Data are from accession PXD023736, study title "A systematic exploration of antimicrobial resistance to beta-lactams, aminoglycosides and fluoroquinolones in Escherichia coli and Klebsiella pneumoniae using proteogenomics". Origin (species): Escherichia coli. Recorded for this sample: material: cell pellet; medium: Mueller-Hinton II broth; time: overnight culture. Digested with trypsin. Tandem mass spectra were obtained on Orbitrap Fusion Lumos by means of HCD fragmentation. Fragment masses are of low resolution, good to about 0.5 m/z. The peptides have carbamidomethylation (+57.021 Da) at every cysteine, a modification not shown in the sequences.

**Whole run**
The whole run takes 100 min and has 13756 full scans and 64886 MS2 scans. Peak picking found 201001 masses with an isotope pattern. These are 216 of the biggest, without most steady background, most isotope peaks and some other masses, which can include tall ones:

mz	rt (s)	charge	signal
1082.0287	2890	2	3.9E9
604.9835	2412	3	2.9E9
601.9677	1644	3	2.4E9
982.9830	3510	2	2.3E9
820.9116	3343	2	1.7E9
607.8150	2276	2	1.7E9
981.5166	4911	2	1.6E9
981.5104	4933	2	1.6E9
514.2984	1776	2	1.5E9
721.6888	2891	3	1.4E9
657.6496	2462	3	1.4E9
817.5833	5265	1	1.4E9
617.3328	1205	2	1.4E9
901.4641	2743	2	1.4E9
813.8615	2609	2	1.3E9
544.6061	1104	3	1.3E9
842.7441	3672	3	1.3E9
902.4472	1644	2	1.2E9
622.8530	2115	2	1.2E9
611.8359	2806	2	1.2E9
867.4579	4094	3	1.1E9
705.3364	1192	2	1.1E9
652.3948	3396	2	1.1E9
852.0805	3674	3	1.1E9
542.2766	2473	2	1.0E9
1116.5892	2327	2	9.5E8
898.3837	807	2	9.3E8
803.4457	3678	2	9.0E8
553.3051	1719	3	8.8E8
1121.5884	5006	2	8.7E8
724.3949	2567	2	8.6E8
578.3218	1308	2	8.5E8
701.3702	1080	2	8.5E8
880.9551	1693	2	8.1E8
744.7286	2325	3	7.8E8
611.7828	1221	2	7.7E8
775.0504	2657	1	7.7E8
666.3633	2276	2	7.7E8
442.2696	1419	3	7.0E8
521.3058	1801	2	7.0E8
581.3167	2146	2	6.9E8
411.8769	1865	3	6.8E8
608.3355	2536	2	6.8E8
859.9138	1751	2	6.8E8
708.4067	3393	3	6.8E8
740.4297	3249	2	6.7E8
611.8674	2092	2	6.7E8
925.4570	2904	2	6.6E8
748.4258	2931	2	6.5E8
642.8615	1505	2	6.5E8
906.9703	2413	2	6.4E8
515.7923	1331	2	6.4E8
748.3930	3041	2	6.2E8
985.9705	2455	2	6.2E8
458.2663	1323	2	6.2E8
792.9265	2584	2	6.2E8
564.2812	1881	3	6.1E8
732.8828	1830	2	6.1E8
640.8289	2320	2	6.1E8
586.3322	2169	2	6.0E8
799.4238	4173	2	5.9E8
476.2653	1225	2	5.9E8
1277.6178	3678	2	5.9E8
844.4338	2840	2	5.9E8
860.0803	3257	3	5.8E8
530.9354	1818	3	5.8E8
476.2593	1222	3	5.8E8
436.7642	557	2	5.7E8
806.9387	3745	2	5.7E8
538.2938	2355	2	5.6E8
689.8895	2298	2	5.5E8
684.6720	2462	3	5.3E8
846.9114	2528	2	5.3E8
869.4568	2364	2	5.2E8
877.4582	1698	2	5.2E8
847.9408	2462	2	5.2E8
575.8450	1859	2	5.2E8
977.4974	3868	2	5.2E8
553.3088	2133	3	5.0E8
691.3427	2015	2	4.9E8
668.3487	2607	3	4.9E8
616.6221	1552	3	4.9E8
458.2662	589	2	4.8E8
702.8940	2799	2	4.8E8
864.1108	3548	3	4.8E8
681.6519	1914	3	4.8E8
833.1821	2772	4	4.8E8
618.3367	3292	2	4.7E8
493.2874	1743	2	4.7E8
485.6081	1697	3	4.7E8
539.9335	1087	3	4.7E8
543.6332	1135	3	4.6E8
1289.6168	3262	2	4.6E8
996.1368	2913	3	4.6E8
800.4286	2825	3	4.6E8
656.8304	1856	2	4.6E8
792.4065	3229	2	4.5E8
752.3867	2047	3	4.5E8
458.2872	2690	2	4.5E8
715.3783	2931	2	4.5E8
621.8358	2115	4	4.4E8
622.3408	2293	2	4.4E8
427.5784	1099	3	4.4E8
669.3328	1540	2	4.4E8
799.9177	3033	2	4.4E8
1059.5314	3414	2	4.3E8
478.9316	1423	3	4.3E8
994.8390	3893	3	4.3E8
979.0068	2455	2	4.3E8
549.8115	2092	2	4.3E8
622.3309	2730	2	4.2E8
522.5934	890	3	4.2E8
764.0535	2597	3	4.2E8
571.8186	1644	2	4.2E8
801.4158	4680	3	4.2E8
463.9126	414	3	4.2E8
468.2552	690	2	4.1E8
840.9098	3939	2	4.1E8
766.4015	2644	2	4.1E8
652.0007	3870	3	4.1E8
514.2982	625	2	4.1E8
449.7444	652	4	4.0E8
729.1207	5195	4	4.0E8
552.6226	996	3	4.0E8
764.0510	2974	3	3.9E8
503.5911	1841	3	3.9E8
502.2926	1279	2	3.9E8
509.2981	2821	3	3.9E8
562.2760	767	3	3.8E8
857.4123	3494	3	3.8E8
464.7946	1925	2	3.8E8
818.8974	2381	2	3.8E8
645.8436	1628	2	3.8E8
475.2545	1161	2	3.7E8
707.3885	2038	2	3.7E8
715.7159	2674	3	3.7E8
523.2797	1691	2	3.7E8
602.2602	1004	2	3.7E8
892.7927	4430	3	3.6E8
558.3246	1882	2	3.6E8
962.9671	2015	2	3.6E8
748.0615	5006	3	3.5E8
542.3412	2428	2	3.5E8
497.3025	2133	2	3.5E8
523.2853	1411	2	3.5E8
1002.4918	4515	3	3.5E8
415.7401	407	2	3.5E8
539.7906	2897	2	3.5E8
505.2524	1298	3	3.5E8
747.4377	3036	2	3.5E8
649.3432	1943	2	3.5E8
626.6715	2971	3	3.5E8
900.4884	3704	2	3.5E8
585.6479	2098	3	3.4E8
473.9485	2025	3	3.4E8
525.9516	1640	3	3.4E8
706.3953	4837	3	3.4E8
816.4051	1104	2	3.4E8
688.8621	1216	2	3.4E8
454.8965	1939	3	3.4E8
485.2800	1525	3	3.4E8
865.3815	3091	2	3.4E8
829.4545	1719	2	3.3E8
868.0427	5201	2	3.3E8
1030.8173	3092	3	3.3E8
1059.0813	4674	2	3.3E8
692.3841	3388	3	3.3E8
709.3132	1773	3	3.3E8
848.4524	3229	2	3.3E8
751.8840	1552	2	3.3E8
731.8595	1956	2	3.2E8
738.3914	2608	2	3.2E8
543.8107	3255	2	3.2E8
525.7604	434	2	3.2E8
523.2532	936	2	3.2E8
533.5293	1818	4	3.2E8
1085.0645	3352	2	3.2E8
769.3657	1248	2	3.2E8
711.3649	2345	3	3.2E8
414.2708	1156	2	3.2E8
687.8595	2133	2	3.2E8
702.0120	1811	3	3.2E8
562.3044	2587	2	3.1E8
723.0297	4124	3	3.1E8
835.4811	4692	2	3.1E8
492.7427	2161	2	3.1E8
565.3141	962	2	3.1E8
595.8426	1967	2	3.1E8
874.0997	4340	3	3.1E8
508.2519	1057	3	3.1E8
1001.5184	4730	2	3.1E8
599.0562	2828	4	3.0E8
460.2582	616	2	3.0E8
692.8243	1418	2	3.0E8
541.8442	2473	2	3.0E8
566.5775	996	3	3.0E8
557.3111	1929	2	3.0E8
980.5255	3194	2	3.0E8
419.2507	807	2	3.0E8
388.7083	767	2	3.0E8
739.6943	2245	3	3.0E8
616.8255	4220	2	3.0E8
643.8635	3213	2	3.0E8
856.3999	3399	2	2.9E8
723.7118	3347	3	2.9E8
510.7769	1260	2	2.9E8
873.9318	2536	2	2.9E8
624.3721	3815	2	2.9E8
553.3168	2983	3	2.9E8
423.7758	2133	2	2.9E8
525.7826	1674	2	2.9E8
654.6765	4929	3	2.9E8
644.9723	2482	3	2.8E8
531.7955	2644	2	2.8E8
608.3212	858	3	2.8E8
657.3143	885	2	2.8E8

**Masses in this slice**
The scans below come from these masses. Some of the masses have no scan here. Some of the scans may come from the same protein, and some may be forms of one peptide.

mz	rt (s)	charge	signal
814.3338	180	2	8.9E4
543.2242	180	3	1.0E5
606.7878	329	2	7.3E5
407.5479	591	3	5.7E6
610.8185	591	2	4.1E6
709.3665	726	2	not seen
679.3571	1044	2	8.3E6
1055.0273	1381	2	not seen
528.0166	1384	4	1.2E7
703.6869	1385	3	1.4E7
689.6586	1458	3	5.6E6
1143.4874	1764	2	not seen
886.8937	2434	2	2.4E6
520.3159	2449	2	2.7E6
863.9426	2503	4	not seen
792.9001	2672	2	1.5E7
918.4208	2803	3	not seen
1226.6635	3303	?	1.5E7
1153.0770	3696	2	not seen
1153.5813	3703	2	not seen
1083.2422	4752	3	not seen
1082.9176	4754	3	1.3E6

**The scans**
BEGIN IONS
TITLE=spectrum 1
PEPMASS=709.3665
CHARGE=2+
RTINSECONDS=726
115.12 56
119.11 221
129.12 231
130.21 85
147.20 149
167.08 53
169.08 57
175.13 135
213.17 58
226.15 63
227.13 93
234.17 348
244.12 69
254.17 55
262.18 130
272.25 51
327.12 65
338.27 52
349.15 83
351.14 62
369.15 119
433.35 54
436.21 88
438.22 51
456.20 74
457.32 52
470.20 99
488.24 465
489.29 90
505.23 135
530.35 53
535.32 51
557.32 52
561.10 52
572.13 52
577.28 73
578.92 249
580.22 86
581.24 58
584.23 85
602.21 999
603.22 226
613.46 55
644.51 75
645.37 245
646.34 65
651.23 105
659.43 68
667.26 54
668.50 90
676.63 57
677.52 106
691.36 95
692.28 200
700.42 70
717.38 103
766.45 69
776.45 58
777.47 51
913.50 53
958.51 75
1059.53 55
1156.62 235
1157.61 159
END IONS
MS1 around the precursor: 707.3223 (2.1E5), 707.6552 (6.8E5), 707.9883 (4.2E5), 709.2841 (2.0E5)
Match: TCPTGAIHFGTKK
Match probability: 99%
Annotation: 147.20 y1, 433.35 y4, 580.22 y5, 717.38 y6, 958.51 y9, 1059.53 y10, 530.35 y10(2+), 1156.62 y11, 578.92 y11(2+), 262.18 b2, 129.12 y1-H2O, 244.12 b2-H2O, 234.17 a2, 1157.61 y11 iso1

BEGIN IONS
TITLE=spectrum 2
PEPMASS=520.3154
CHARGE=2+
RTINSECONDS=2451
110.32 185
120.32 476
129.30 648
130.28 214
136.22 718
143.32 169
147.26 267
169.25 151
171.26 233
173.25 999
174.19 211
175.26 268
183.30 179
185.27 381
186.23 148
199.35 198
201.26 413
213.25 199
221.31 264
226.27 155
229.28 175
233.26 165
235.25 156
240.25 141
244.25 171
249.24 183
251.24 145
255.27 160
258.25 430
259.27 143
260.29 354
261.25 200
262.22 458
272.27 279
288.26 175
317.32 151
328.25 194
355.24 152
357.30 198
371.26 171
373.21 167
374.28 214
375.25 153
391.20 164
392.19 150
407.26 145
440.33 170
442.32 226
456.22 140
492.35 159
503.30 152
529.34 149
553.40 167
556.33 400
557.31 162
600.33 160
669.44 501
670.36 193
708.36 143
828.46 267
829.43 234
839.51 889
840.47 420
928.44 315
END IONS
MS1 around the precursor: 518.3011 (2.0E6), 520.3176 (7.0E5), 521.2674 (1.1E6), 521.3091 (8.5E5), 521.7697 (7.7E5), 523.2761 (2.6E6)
Match: QVPDARLLK
Match probability: 50%
Annotation: 147.26 y1, 260.29 y2, 373.21 y3, 529.34 y4, 600.33 y5, 440.33 b4, 355.24 y3-H2O

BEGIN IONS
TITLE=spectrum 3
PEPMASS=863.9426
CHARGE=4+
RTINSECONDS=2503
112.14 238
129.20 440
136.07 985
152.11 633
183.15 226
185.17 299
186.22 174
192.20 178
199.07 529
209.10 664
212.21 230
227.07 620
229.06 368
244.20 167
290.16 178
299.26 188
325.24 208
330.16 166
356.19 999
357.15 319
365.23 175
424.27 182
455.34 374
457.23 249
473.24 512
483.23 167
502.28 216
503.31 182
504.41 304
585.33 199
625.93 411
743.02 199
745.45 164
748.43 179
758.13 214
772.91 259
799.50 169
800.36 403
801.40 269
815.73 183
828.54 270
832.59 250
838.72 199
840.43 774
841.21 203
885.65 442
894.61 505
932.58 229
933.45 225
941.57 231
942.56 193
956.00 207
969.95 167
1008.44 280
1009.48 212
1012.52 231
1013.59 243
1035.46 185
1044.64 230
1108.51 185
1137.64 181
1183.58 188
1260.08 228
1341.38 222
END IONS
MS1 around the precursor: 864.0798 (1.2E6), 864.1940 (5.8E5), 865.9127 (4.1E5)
Match: no reliable match

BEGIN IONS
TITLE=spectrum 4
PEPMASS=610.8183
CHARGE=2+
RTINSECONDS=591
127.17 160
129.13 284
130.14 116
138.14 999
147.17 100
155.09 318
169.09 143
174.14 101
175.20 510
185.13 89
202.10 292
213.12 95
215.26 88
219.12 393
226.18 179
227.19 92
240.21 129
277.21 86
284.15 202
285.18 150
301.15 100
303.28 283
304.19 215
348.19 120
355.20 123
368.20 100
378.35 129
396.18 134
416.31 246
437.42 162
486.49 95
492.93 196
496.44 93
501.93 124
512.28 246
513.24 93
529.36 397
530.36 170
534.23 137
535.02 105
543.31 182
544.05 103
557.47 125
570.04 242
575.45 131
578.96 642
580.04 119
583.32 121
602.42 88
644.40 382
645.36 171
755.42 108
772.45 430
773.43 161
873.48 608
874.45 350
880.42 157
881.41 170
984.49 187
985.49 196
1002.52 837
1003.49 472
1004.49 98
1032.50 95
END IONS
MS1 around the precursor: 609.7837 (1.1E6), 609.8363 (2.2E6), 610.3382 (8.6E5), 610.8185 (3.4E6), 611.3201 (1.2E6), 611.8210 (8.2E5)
Match: AM(ox)ETQDIIKR
Match probability: 99%
Annotation: 175.20 y1, 303.28 y2, 416.31 y3, 529.36 y4, 644.40 y5, 772.45 y6, 873.48 y7, 437.42 y7(2+), 1002.52 y8, 501.93 y8(2+), 575.45 y9(2+), 219.12 b2, 348.19 b3, 755.42 y6-NH3, 984.49 y8-H2O, 985.49 y8-NH3, 530.36 y4 iso1, 645.36 y5 iso1, 773.43 y6 iso1, 874.45 y7 iso1, 1003.49 y8 iso1

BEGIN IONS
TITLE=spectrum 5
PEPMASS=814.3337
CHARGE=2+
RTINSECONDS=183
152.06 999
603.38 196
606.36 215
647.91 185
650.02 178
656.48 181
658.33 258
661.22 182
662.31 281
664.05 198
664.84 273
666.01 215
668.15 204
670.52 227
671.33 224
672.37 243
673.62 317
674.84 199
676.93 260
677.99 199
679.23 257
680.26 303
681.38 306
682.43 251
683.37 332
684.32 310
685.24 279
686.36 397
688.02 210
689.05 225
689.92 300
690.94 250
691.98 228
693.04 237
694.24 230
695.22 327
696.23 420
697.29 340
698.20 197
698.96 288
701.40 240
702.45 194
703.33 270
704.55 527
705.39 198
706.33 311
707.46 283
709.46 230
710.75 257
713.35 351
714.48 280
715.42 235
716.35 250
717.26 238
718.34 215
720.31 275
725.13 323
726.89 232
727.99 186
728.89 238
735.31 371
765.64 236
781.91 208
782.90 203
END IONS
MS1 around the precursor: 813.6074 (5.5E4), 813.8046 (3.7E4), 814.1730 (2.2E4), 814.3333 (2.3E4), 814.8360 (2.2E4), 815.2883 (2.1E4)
Match: NCDTSHYM(ox)ENKGR
Match probability: 90%
Annotation: 603.38 y5

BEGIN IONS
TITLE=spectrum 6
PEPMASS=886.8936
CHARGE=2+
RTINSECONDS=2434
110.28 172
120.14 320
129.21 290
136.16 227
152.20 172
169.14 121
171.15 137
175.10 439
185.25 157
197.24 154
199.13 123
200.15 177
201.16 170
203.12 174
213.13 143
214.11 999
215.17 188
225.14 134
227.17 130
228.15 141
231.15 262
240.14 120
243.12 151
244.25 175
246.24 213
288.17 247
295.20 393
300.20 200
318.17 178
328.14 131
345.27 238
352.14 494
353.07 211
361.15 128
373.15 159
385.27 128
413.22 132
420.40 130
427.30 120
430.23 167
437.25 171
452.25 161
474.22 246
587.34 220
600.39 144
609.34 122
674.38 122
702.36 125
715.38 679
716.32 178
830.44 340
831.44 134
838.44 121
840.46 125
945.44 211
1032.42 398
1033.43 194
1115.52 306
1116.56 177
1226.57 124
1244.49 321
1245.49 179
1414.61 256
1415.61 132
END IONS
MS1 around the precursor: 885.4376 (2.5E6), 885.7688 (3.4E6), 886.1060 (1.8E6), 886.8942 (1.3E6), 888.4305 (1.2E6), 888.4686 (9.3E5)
Match: FM(ox)GLEM(ox)SDDGALEVAR
Match probability: 99%
Annotation: 175.10 y1, 246.24 y2, 345.27 y3, 474.22 y4, 587.34 y5, 715.38 y7, 830.44 y8, 945.44 y9, 1032.42 y10, 295.20 b2, 352.14 b3, 1115.52 b10, 228.15 y2-H2O, 437.25 a4, 716.32 y7 iso1, 831.44 y8 iso1, 1033.43 y10 iso1, 1116.56 b10 iso1

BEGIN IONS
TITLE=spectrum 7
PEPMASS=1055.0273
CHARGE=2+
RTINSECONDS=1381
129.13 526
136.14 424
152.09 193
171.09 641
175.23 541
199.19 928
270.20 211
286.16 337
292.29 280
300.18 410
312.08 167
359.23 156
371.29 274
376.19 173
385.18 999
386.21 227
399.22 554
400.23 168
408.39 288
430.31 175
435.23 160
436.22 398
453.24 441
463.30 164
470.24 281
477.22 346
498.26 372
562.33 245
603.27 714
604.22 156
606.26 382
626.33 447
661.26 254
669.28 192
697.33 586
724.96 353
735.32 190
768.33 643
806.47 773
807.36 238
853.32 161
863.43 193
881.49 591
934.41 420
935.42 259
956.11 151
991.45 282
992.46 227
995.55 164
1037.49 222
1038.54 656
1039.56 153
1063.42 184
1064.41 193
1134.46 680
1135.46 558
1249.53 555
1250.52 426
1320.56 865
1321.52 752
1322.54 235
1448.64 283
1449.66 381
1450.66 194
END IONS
Match: VVADLYKADAEKAEETSNR
Match probability: 99%
Annotation: 175.23 y1, 376.19 y3, 477.22 y4, 606.26 y5, 735.32 y6, 934.41 y8, 1063.42 y9, 1134.46 y10, 1249.53 y11, 1320.56 y12, 1448.64 y13, 724.96 y13(2+), 956.11 y17(2+), 199.19 b2, 270.20 b3, 385.18 b4, 498.26 b5, 661.26 b6, 359.23 y3-NH3, 171.09 a2, 470.24 a5, 806.47 y7 or y14(2+), 136.14 immonium Y, 386.21 b4 iso1, 935.42 y8 iso1, 1135.46 y10 iso1, 1250.52 y11 iso1, 1321.52 y12 iso1

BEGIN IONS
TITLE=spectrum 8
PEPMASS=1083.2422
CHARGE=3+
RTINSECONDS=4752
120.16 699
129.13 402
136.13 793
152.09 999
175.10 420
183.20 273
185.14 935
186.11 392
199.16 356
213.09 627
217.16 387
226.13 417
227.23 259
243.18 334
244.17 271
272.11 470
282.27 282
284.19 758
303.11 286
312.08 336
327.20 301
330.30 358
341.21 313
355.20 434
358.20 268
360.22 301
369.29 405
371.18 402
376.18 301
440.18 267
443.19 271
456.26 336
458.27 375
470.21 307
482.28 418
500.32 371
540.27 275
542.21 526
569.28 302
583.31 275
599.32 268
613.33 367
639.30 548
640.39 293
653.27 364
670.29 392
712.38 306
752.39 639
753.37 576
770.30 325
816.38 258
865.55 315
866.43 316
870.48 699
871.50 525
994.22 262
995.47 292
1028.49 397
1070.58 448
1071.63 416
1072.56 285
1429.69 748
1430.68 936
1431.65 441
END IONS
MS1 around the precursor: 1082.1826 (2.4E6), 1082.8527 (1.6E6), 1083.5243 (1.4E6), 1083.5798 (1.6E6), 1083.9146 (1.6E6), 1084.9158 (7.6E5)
Match: VIN(deam)GVVELPKDQAVLIEPFDTVTVQGFYR
Match probability: 60%
Annotation: 175.10 y1, 542.21 y4, 670.29 y5, 870.48 y7, 1070.58 y9, 1429.69 y12, 213.09 b2, 583.31 b6, 712.38 b7, 185.14 a2, 120.16 immonium F, 136.13 immonium Y

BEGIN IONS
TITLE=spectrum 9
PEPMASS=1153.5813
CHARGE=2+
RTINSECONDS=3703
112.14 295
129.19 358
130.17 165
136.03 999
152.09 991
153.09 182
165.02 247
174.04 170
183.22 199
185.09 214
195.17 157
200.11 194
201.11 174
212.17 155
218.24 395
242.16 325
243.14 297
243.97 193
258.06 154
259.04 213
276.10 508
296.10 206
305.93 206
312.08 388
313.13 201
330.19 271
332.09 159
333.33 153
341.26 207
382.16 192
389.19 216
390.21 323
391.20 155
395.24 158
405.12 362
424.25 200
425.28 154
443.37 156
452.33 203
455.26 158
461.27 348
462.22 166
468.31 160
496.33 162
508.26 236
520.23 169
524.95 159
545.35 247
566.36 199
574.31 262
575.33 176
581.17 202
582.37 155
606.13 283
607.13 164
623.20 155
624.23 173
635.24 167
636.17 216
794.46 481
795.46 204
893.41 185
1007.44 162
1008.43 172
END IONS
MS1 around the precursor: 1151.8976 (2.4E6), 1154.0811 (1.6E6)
Match: M(ox)QENSPLLQLQNVGYLAGDAK as its M+1 isotope
Match probability: 80%
Other candidates: M(ox)QEN(deam)SPLLQLQNVGYLAGDAK, 15%
The 1 Da shift has two readings: isotope or deamidation.
Annotation (top candidate): 218.24 y2, 390.21 y4, 461.27 y5, 574.31 y6, 794.46 y8, 893.41 y9, 1007.44 y10, 276.10 b2, 405.12 b3, 606.13 b5, 129.19 y1-H2O, 200.11 y2-H2O, 258.06 b2-H2O, 259.04 b2-NH3, 136.03 immonium Y, 795.46 y8 iso1

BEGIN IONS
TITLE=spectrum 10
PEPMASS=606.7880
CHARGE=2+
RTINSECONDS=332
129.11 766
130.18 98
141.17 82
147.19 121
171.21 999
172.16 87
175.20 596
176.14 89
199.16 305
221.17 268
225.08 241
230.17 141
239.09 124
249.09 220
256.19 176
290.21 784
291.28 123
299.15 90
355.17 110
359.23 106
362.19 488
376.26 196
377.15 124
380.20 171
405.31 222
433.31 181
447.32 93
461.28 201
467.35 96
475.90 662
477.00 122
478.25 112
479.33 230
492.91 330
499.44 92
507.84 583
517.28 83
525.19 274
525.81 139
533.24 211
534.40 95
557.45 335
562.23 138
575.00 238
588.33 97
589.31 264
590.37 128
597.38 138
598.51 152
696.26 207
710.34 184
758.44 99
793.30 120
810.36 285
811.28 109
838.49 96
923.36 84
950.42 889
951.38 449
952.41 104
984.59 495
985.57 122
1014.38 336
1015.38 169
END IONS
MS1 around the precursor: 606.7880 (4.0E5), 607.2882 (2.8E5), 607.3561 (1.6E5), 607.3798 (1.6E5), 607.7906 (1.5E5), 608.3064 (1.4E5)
Match: VVGM(ox)NYKDDR
Match probability: 99%
Annotation: 175.20 y1, 290.21 y2, 405.31 y3, 533.24 y4, 696.26 y5, 810.36 y6, 479.33 y7(2+), 1014.38 y8, 507.84 y8(2+), 557.45 y9(2+), 199.16 b2, 256.19 b3, 517.28 b5, 923.36 b8, 793.30 y6-NH3, 171.21 a2, 534.40 y4 iso1, 811.28 y6 iso1, 1015.38 y8 iso1

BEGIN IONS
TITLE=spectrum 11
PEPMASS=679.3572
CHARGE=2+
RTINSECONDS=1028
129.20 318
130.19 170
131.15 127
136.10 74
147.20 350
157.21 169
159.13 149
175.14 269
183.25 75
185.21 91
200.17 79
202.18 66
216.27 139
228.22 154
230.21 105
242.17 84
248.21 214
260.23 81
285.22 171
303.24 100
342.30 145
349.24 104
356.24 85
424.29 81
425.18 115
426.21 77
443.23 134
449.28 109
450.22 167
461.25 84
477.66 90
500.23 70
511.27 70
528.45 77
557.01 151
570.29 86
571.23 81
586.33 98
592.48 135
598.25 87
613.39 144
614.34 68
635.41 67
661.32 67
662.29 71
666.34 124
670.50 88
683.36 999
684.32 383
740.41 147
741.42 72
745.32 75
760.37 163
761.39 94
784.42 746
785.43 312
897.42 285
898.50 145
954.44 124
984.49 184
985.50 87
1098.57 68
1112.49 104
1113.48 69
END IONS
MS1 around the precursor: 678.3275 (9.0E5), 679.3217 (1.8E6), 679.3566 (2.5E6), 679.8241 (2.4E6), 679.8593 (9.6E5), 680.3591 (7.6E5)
Match: SATNSITPPSQVR
Match probability: 99%
Annotation: 175.14 y1, 586.33 y5, 683.36 y6, 342.30 y6(2+), 784.42 y7, 897.42 y8, 449.28 y8(2+), 984.49 y9, 1098.57 y10, 159.13 b2, 260.23 b3, 461.25 b5, 666.34 y6-NH3, 242.17 b3-H2O, 443.23 b5-H2O, 670.50 prec-H2O(2+), 684.32 y6 iso1, 785.43 y7 iso1, 898.50 y8 iso1, 985.50 y9 iso1

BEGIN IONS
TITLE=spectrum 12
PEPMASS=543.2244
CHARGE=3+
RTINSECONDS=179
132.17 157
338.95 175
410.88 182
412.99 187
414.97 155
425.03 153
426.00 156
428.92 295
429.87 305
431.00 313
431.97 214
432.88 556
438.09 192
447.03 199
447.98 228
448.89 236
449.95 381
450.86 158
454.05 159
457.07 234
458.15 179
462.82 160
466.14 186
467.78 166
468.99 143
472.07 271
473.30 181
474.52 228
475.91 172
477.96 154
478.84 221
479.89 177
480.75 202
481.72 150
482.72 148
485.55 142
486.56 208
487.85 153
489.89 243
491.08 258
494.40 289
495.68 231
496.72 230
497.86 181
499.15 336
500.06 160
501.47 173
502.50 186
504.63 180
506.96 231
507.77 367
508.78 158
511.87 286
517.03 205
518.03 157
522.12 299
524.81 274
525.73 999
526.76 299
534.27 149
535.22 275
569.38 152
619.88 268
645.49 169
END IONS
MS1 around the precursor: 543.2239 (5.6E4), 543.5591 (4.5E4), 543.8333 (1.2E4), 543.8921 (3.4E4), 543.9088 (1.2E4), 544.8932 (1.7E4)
Match: NCDTSHYM(ox)ENKGR
Match probability: 90%
Annotation: 525.73 y8(2+), 619.88 y10(2+), 491.08 b4

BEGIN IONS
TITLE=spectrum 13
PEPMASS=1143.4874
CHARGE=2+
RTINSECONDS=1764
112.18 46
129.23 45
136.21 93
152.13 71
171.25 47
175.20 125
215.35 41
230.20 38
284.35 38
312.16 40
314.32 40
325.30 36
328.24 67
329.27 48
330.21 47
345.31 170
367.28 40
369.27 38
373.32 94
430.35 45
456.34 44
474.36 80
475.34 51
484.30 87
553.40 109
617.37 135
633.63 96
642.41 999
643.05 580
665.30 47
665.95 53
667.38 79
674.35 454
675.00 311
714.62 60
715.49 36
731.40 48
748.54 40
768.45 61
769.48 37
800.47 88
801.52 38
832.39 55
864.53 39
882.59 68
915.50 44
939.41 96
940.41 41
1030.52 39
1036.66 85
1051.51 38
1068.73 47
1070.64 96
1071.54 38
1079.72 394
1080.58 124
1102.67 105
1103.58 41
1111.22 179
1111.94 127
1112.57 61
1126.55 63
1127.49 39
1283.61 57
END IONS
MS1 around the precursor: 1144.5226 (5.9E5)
Match: EM(ox)GYTEPDPRDDLSGM(ox)DVAR
Match probability: 90%
Annotation: 175.20 y1, 345.31 y3, 864.53 y8, 674.35 y12(2+), 939.41 b8, 1036.66 b9, 328.24 y3-NH3, 136.21 immonium Y, 940.41 b8 iso1

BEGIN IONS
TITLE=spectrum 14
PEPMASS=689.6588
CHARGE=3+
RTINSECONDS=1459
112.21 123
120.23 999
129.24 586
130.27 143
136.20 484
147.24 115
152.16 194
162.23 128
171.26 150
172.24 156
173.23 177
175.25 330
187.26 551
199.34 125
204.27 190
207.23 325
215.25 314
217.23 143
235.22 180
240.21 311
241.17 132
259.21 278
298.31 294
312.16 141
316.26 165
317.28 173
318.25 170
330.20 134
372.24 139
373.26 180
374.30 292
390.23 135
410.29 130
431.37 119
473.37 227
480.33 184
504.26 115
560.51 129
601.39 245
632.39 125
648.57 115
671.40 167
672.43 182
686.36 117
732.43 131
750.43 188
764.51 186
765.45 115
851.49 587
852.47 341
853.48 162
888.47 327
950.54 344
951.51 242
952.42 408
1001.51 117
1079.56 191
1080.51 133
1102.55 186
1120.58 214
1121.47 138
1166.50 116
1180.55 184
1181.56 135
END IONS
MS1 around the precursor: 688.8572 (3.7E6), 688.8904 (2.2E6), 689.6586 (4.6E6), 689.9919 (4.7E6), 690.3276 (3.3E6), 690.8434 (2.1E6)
Match: FSGNYGNM(ox)TEVSYQVAKR
Match probability: 99%
Annotation: 175.25 y1, 152.16 y2(2+), 374.30 y3, 473.37 y4, 601.39 y5, 764.51 y6, 851.49 y7, 950.54 y8, 1079.56 y9, 1180.55 y10, 888.47 y15(2+), 235.22 b2, 207.23 a2, 120.23 immonium F, 136.20 immonium Y, 765.45 y6 iso1, 852.47 y7 iso1, 951.51 y8 iso1, 1080.51 y9 iso1, 1181.56 y10 iso1

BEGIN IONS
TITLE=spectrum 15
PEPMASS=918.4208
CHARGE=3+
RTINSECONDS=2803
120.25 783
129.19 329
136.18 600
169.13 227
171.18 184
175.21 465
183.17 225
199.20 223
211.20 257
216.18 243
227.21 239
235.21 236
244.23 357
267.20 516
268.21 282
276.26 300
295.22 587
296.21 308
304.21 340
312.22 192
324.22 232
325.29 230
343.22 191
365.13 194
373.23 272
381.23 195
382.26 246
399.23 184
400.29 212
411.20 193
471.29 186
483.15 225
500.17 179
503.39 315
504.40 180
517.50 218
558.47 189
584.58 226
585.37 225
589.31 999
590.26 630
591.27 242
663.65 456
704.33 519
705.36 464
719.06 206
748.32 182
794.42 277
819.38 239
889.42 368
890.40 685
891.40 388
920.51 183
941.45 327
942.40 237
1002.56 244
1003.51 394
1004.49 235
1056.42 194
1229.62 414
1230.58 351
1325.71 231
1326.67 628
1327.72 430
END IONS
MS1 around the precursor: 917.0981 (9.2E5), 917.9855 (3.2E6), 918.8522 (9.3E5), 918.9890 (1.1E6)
Match: RADKEGAASFYVVDTSDFGNSGNW(kyn)R
Match probability: 40%
Annotation: 175.21 y1, 365.13 y2, 183.17 y2(2+), 312.22 y5(2+), 794.42 y7, 941.45 y8, 1056.42 y9, 343.22 b3, 471.29 b4, 400.29 b8(2+), 517.50 b10(2+), 211.20 b2-NH3, 129.19 a1, 120.25 immonium F, 136.18 immonium Y, 942.40 y8 iso1

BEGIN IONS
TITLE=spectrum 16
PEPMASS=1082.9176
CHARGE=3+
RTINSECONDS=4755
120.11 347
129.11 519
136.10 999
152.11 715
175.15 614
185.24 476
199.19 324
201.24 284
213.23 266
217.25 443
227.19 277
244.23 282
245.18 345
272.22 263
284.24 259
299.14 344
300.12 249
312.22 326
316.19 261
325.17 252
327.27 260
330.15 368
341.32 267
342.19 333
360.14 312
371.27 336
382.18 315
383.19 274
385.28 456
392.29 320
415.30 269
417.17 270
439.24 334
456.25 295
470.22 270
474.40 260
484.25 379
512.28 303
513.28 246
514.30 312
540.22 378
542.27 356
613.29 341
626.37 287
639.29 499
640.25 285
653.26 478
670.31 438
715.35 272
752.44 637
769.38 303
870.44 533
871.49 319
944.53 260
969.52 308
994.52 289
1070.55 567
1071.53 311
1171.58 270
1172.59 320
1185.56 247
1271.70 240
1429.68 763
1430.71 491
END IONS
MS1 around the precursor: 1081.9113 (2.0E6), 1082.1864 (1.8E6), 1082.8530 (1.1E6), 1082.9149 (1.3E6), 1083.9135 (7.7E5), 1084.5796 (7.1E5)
Match: VINGVVELPKDQAVLIEPFDTVTVQGFYR
Match probability: 90%
Annotation: 175.15 y1, 542.27 y4, 670.31 y5, 769.38 y6, 385.28 y6(2+), 870.44 y7, 969.52 y8, 1070.55 y9, 1185.56 y10, 1429.68 y12, 715.35 y12(2+), 213.23 b2, 327.27 b3, 185.24 a2, 299.14 a3, 120.11 immonium F, 136.10 immonium Y, 871.49 y7 iso1, 1071.53 y9 iso1, 1430.71 y12 iso1

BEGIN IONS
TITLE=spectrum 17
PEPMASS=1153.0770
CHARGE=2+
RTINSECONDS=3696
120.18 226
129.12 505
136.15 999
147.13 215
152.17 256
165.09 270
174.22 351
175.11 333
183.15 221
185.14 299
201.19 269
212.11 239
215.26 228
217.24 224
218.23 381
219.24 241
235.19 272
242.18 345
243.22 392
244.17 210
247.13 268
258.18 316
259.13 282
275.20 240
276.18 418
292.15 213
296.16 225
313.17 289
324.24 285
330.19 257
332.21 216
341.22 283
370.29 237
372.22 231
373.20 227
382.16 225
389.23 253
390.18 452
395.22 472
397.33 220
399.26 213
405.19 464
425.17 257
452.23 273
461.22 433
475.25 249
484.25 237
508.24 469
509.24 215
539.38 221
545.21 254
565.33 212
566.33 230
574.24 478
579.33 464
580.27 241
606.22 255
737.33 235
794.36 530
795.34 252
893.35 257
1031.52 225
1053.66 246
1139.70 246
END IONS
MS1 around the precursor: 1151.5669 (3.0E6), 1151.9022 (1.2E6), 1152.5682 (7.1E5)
Match: M(ox)QENSPLLQLQNVGYLAGDAK
Match probability: 99%
Annotation: 147.13 y1, 218.23 y2, 390.18 y4, 461.22 y5, 574.24 y6, 737.33 y7, 794.36 y8, 893.35 y9, 276.18 b2, 405.19 b3, 606.22 b5, 129.12 y1-H2O, 201.19 y2-NH3, 372.22 y4-H2O, 258.18 b2-H2O, 120.18 a1, 136.15 immonium Y, 795.34 y8 iso1

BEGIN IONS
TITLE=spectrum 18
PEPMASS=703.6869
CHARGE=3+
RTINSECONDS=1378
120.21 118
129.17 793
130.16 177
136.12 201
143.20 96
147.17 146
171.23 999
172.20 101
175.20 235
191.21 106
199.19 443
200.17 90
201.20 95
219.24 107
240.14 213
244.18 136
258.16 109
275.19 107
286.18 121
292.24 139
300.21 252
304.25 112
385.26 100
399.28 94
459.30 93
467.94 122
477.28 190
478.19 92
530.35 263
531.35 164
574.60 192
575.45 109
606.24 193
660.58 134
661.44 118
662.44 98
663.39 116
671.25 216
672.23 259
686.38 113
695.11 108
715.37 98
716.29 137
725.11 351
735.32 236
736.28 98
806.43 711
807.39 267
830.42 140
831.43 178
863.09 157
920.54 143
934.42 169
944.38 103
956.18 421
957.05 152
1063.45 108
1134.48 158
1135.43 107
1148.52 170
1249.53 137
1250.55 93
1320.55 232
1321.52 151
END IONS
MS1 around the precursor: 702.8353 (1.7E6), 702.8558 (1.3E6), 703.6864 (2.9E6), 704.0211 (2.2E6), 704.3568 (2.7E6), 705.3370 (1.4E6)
The same neutral mass as scan 7, in a different charge state and at about the same time. Recurring here: scan 7's y6, y8, y9, y10, y11, y12, y13(2+) and y17(2+).
Match: VVADLYKADAEKAEETSNR
Match probability: 99%
Annotation: 175.20 y1, 477.28 y4, 606.24 y5, 735.32 y6, 934.42 y8, 467.94 y8(2+), 1063.45 y9, 1134.48 y10, 1249.53 y11, 1320.55 y12, 725.11 y13(2+), 863.09 y15(2+), 920.54 y16(2+), 956.18 y17(2+), 199.19 b2, 385.26 b4, 171.23 a2, 806.43 y7 or y14(2+), 136.12 immonium Y, 736.28 y6 iso1, 1135.43 y10 iso1, 1250.55 y11 iso1, 1321.52 y12 iso1

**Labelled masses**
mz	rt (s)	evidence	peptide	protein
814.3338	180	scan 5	NCDTSHYM(ox)ENKGR	dadA
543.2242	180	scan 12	NCDTSHYM(ox)ENKGR	dadA
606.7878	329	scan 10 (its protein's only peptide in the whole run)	VVGM(ox)NYKDDR	dsbE (rests on one peptide)
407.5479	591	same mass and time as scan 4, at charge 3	AM(ox)ETQDIIKR	fdnH
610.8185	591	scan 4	AM(ox)ETQDIIKR	fdnH
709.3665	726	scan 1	TCPTGAIHFGTKK	fdnH
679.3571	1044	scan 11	SATNSITPPSQVR	fdnH
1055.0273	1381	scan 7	VVADLYKADAEKAEETSNR	ydgH
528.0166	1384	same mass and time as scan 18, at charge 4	VVADLYKADAEKAEETSNR	ydgH
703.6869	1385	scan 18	VVADLYKADAEKAEETSNR	ydgH
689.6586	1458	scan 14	FSGNYGNM(ox)TEVSYQVAKR	ydgH
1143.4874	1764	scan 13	EM(ox)GYTEPDPRDDLSGM(ox)DVAR	thrA
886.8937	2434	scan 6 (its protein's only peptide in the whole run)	FM(ox)GLEM(ox)SDDGALEVAR	ruvB (rests on one peptide)
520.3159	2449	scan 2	QVPDARLLK (only a guess)	thrA, if the peptide is right
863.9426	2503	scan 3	unassigned	-
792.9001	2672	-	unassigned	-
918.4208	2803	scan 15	RADKEGAASFYVVDTSDFGNSGNW(kyn)R (only a guess)	ydgH, if the peptide is right
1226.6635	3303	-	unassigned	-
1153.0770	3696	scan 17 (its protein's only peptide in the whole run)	M(ox)QENSPLLQLQNVGYLAGDAK	fetA (rests on one peptide)
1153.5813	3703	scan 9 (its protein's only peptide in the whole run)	M(ox)QENSPLLQLQNVGYLAGDAK as its M+1 isotope (uncertain)	fetA (rests on one peptide)
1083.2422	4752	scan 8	VIN(deam)GVVELPKDQAVLIEPFDTVTVQGFYR (uncertain)	ydgH, if the peptide is right
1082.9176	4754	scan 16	VINGVVELPKDQAVLIEPFDTVTVQGFYR	ydgH

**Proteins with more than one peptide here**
- Scans 1, 4 and 11: 3 peptides of Formate dehydrogenase, nitrate-inducible, iron-sulfur subunit (fdnH, P0AAJ3). These scans cover residues 2-24 and 178-190 of its 294 residues.
- Scans 7, 14, 16 and 18: 3 peptides of Protein YdgH (ydgH, P76177). These scans cover residues 84-131 and 267-284 of its 314 residues. Scans 8 and 15 may belong here too.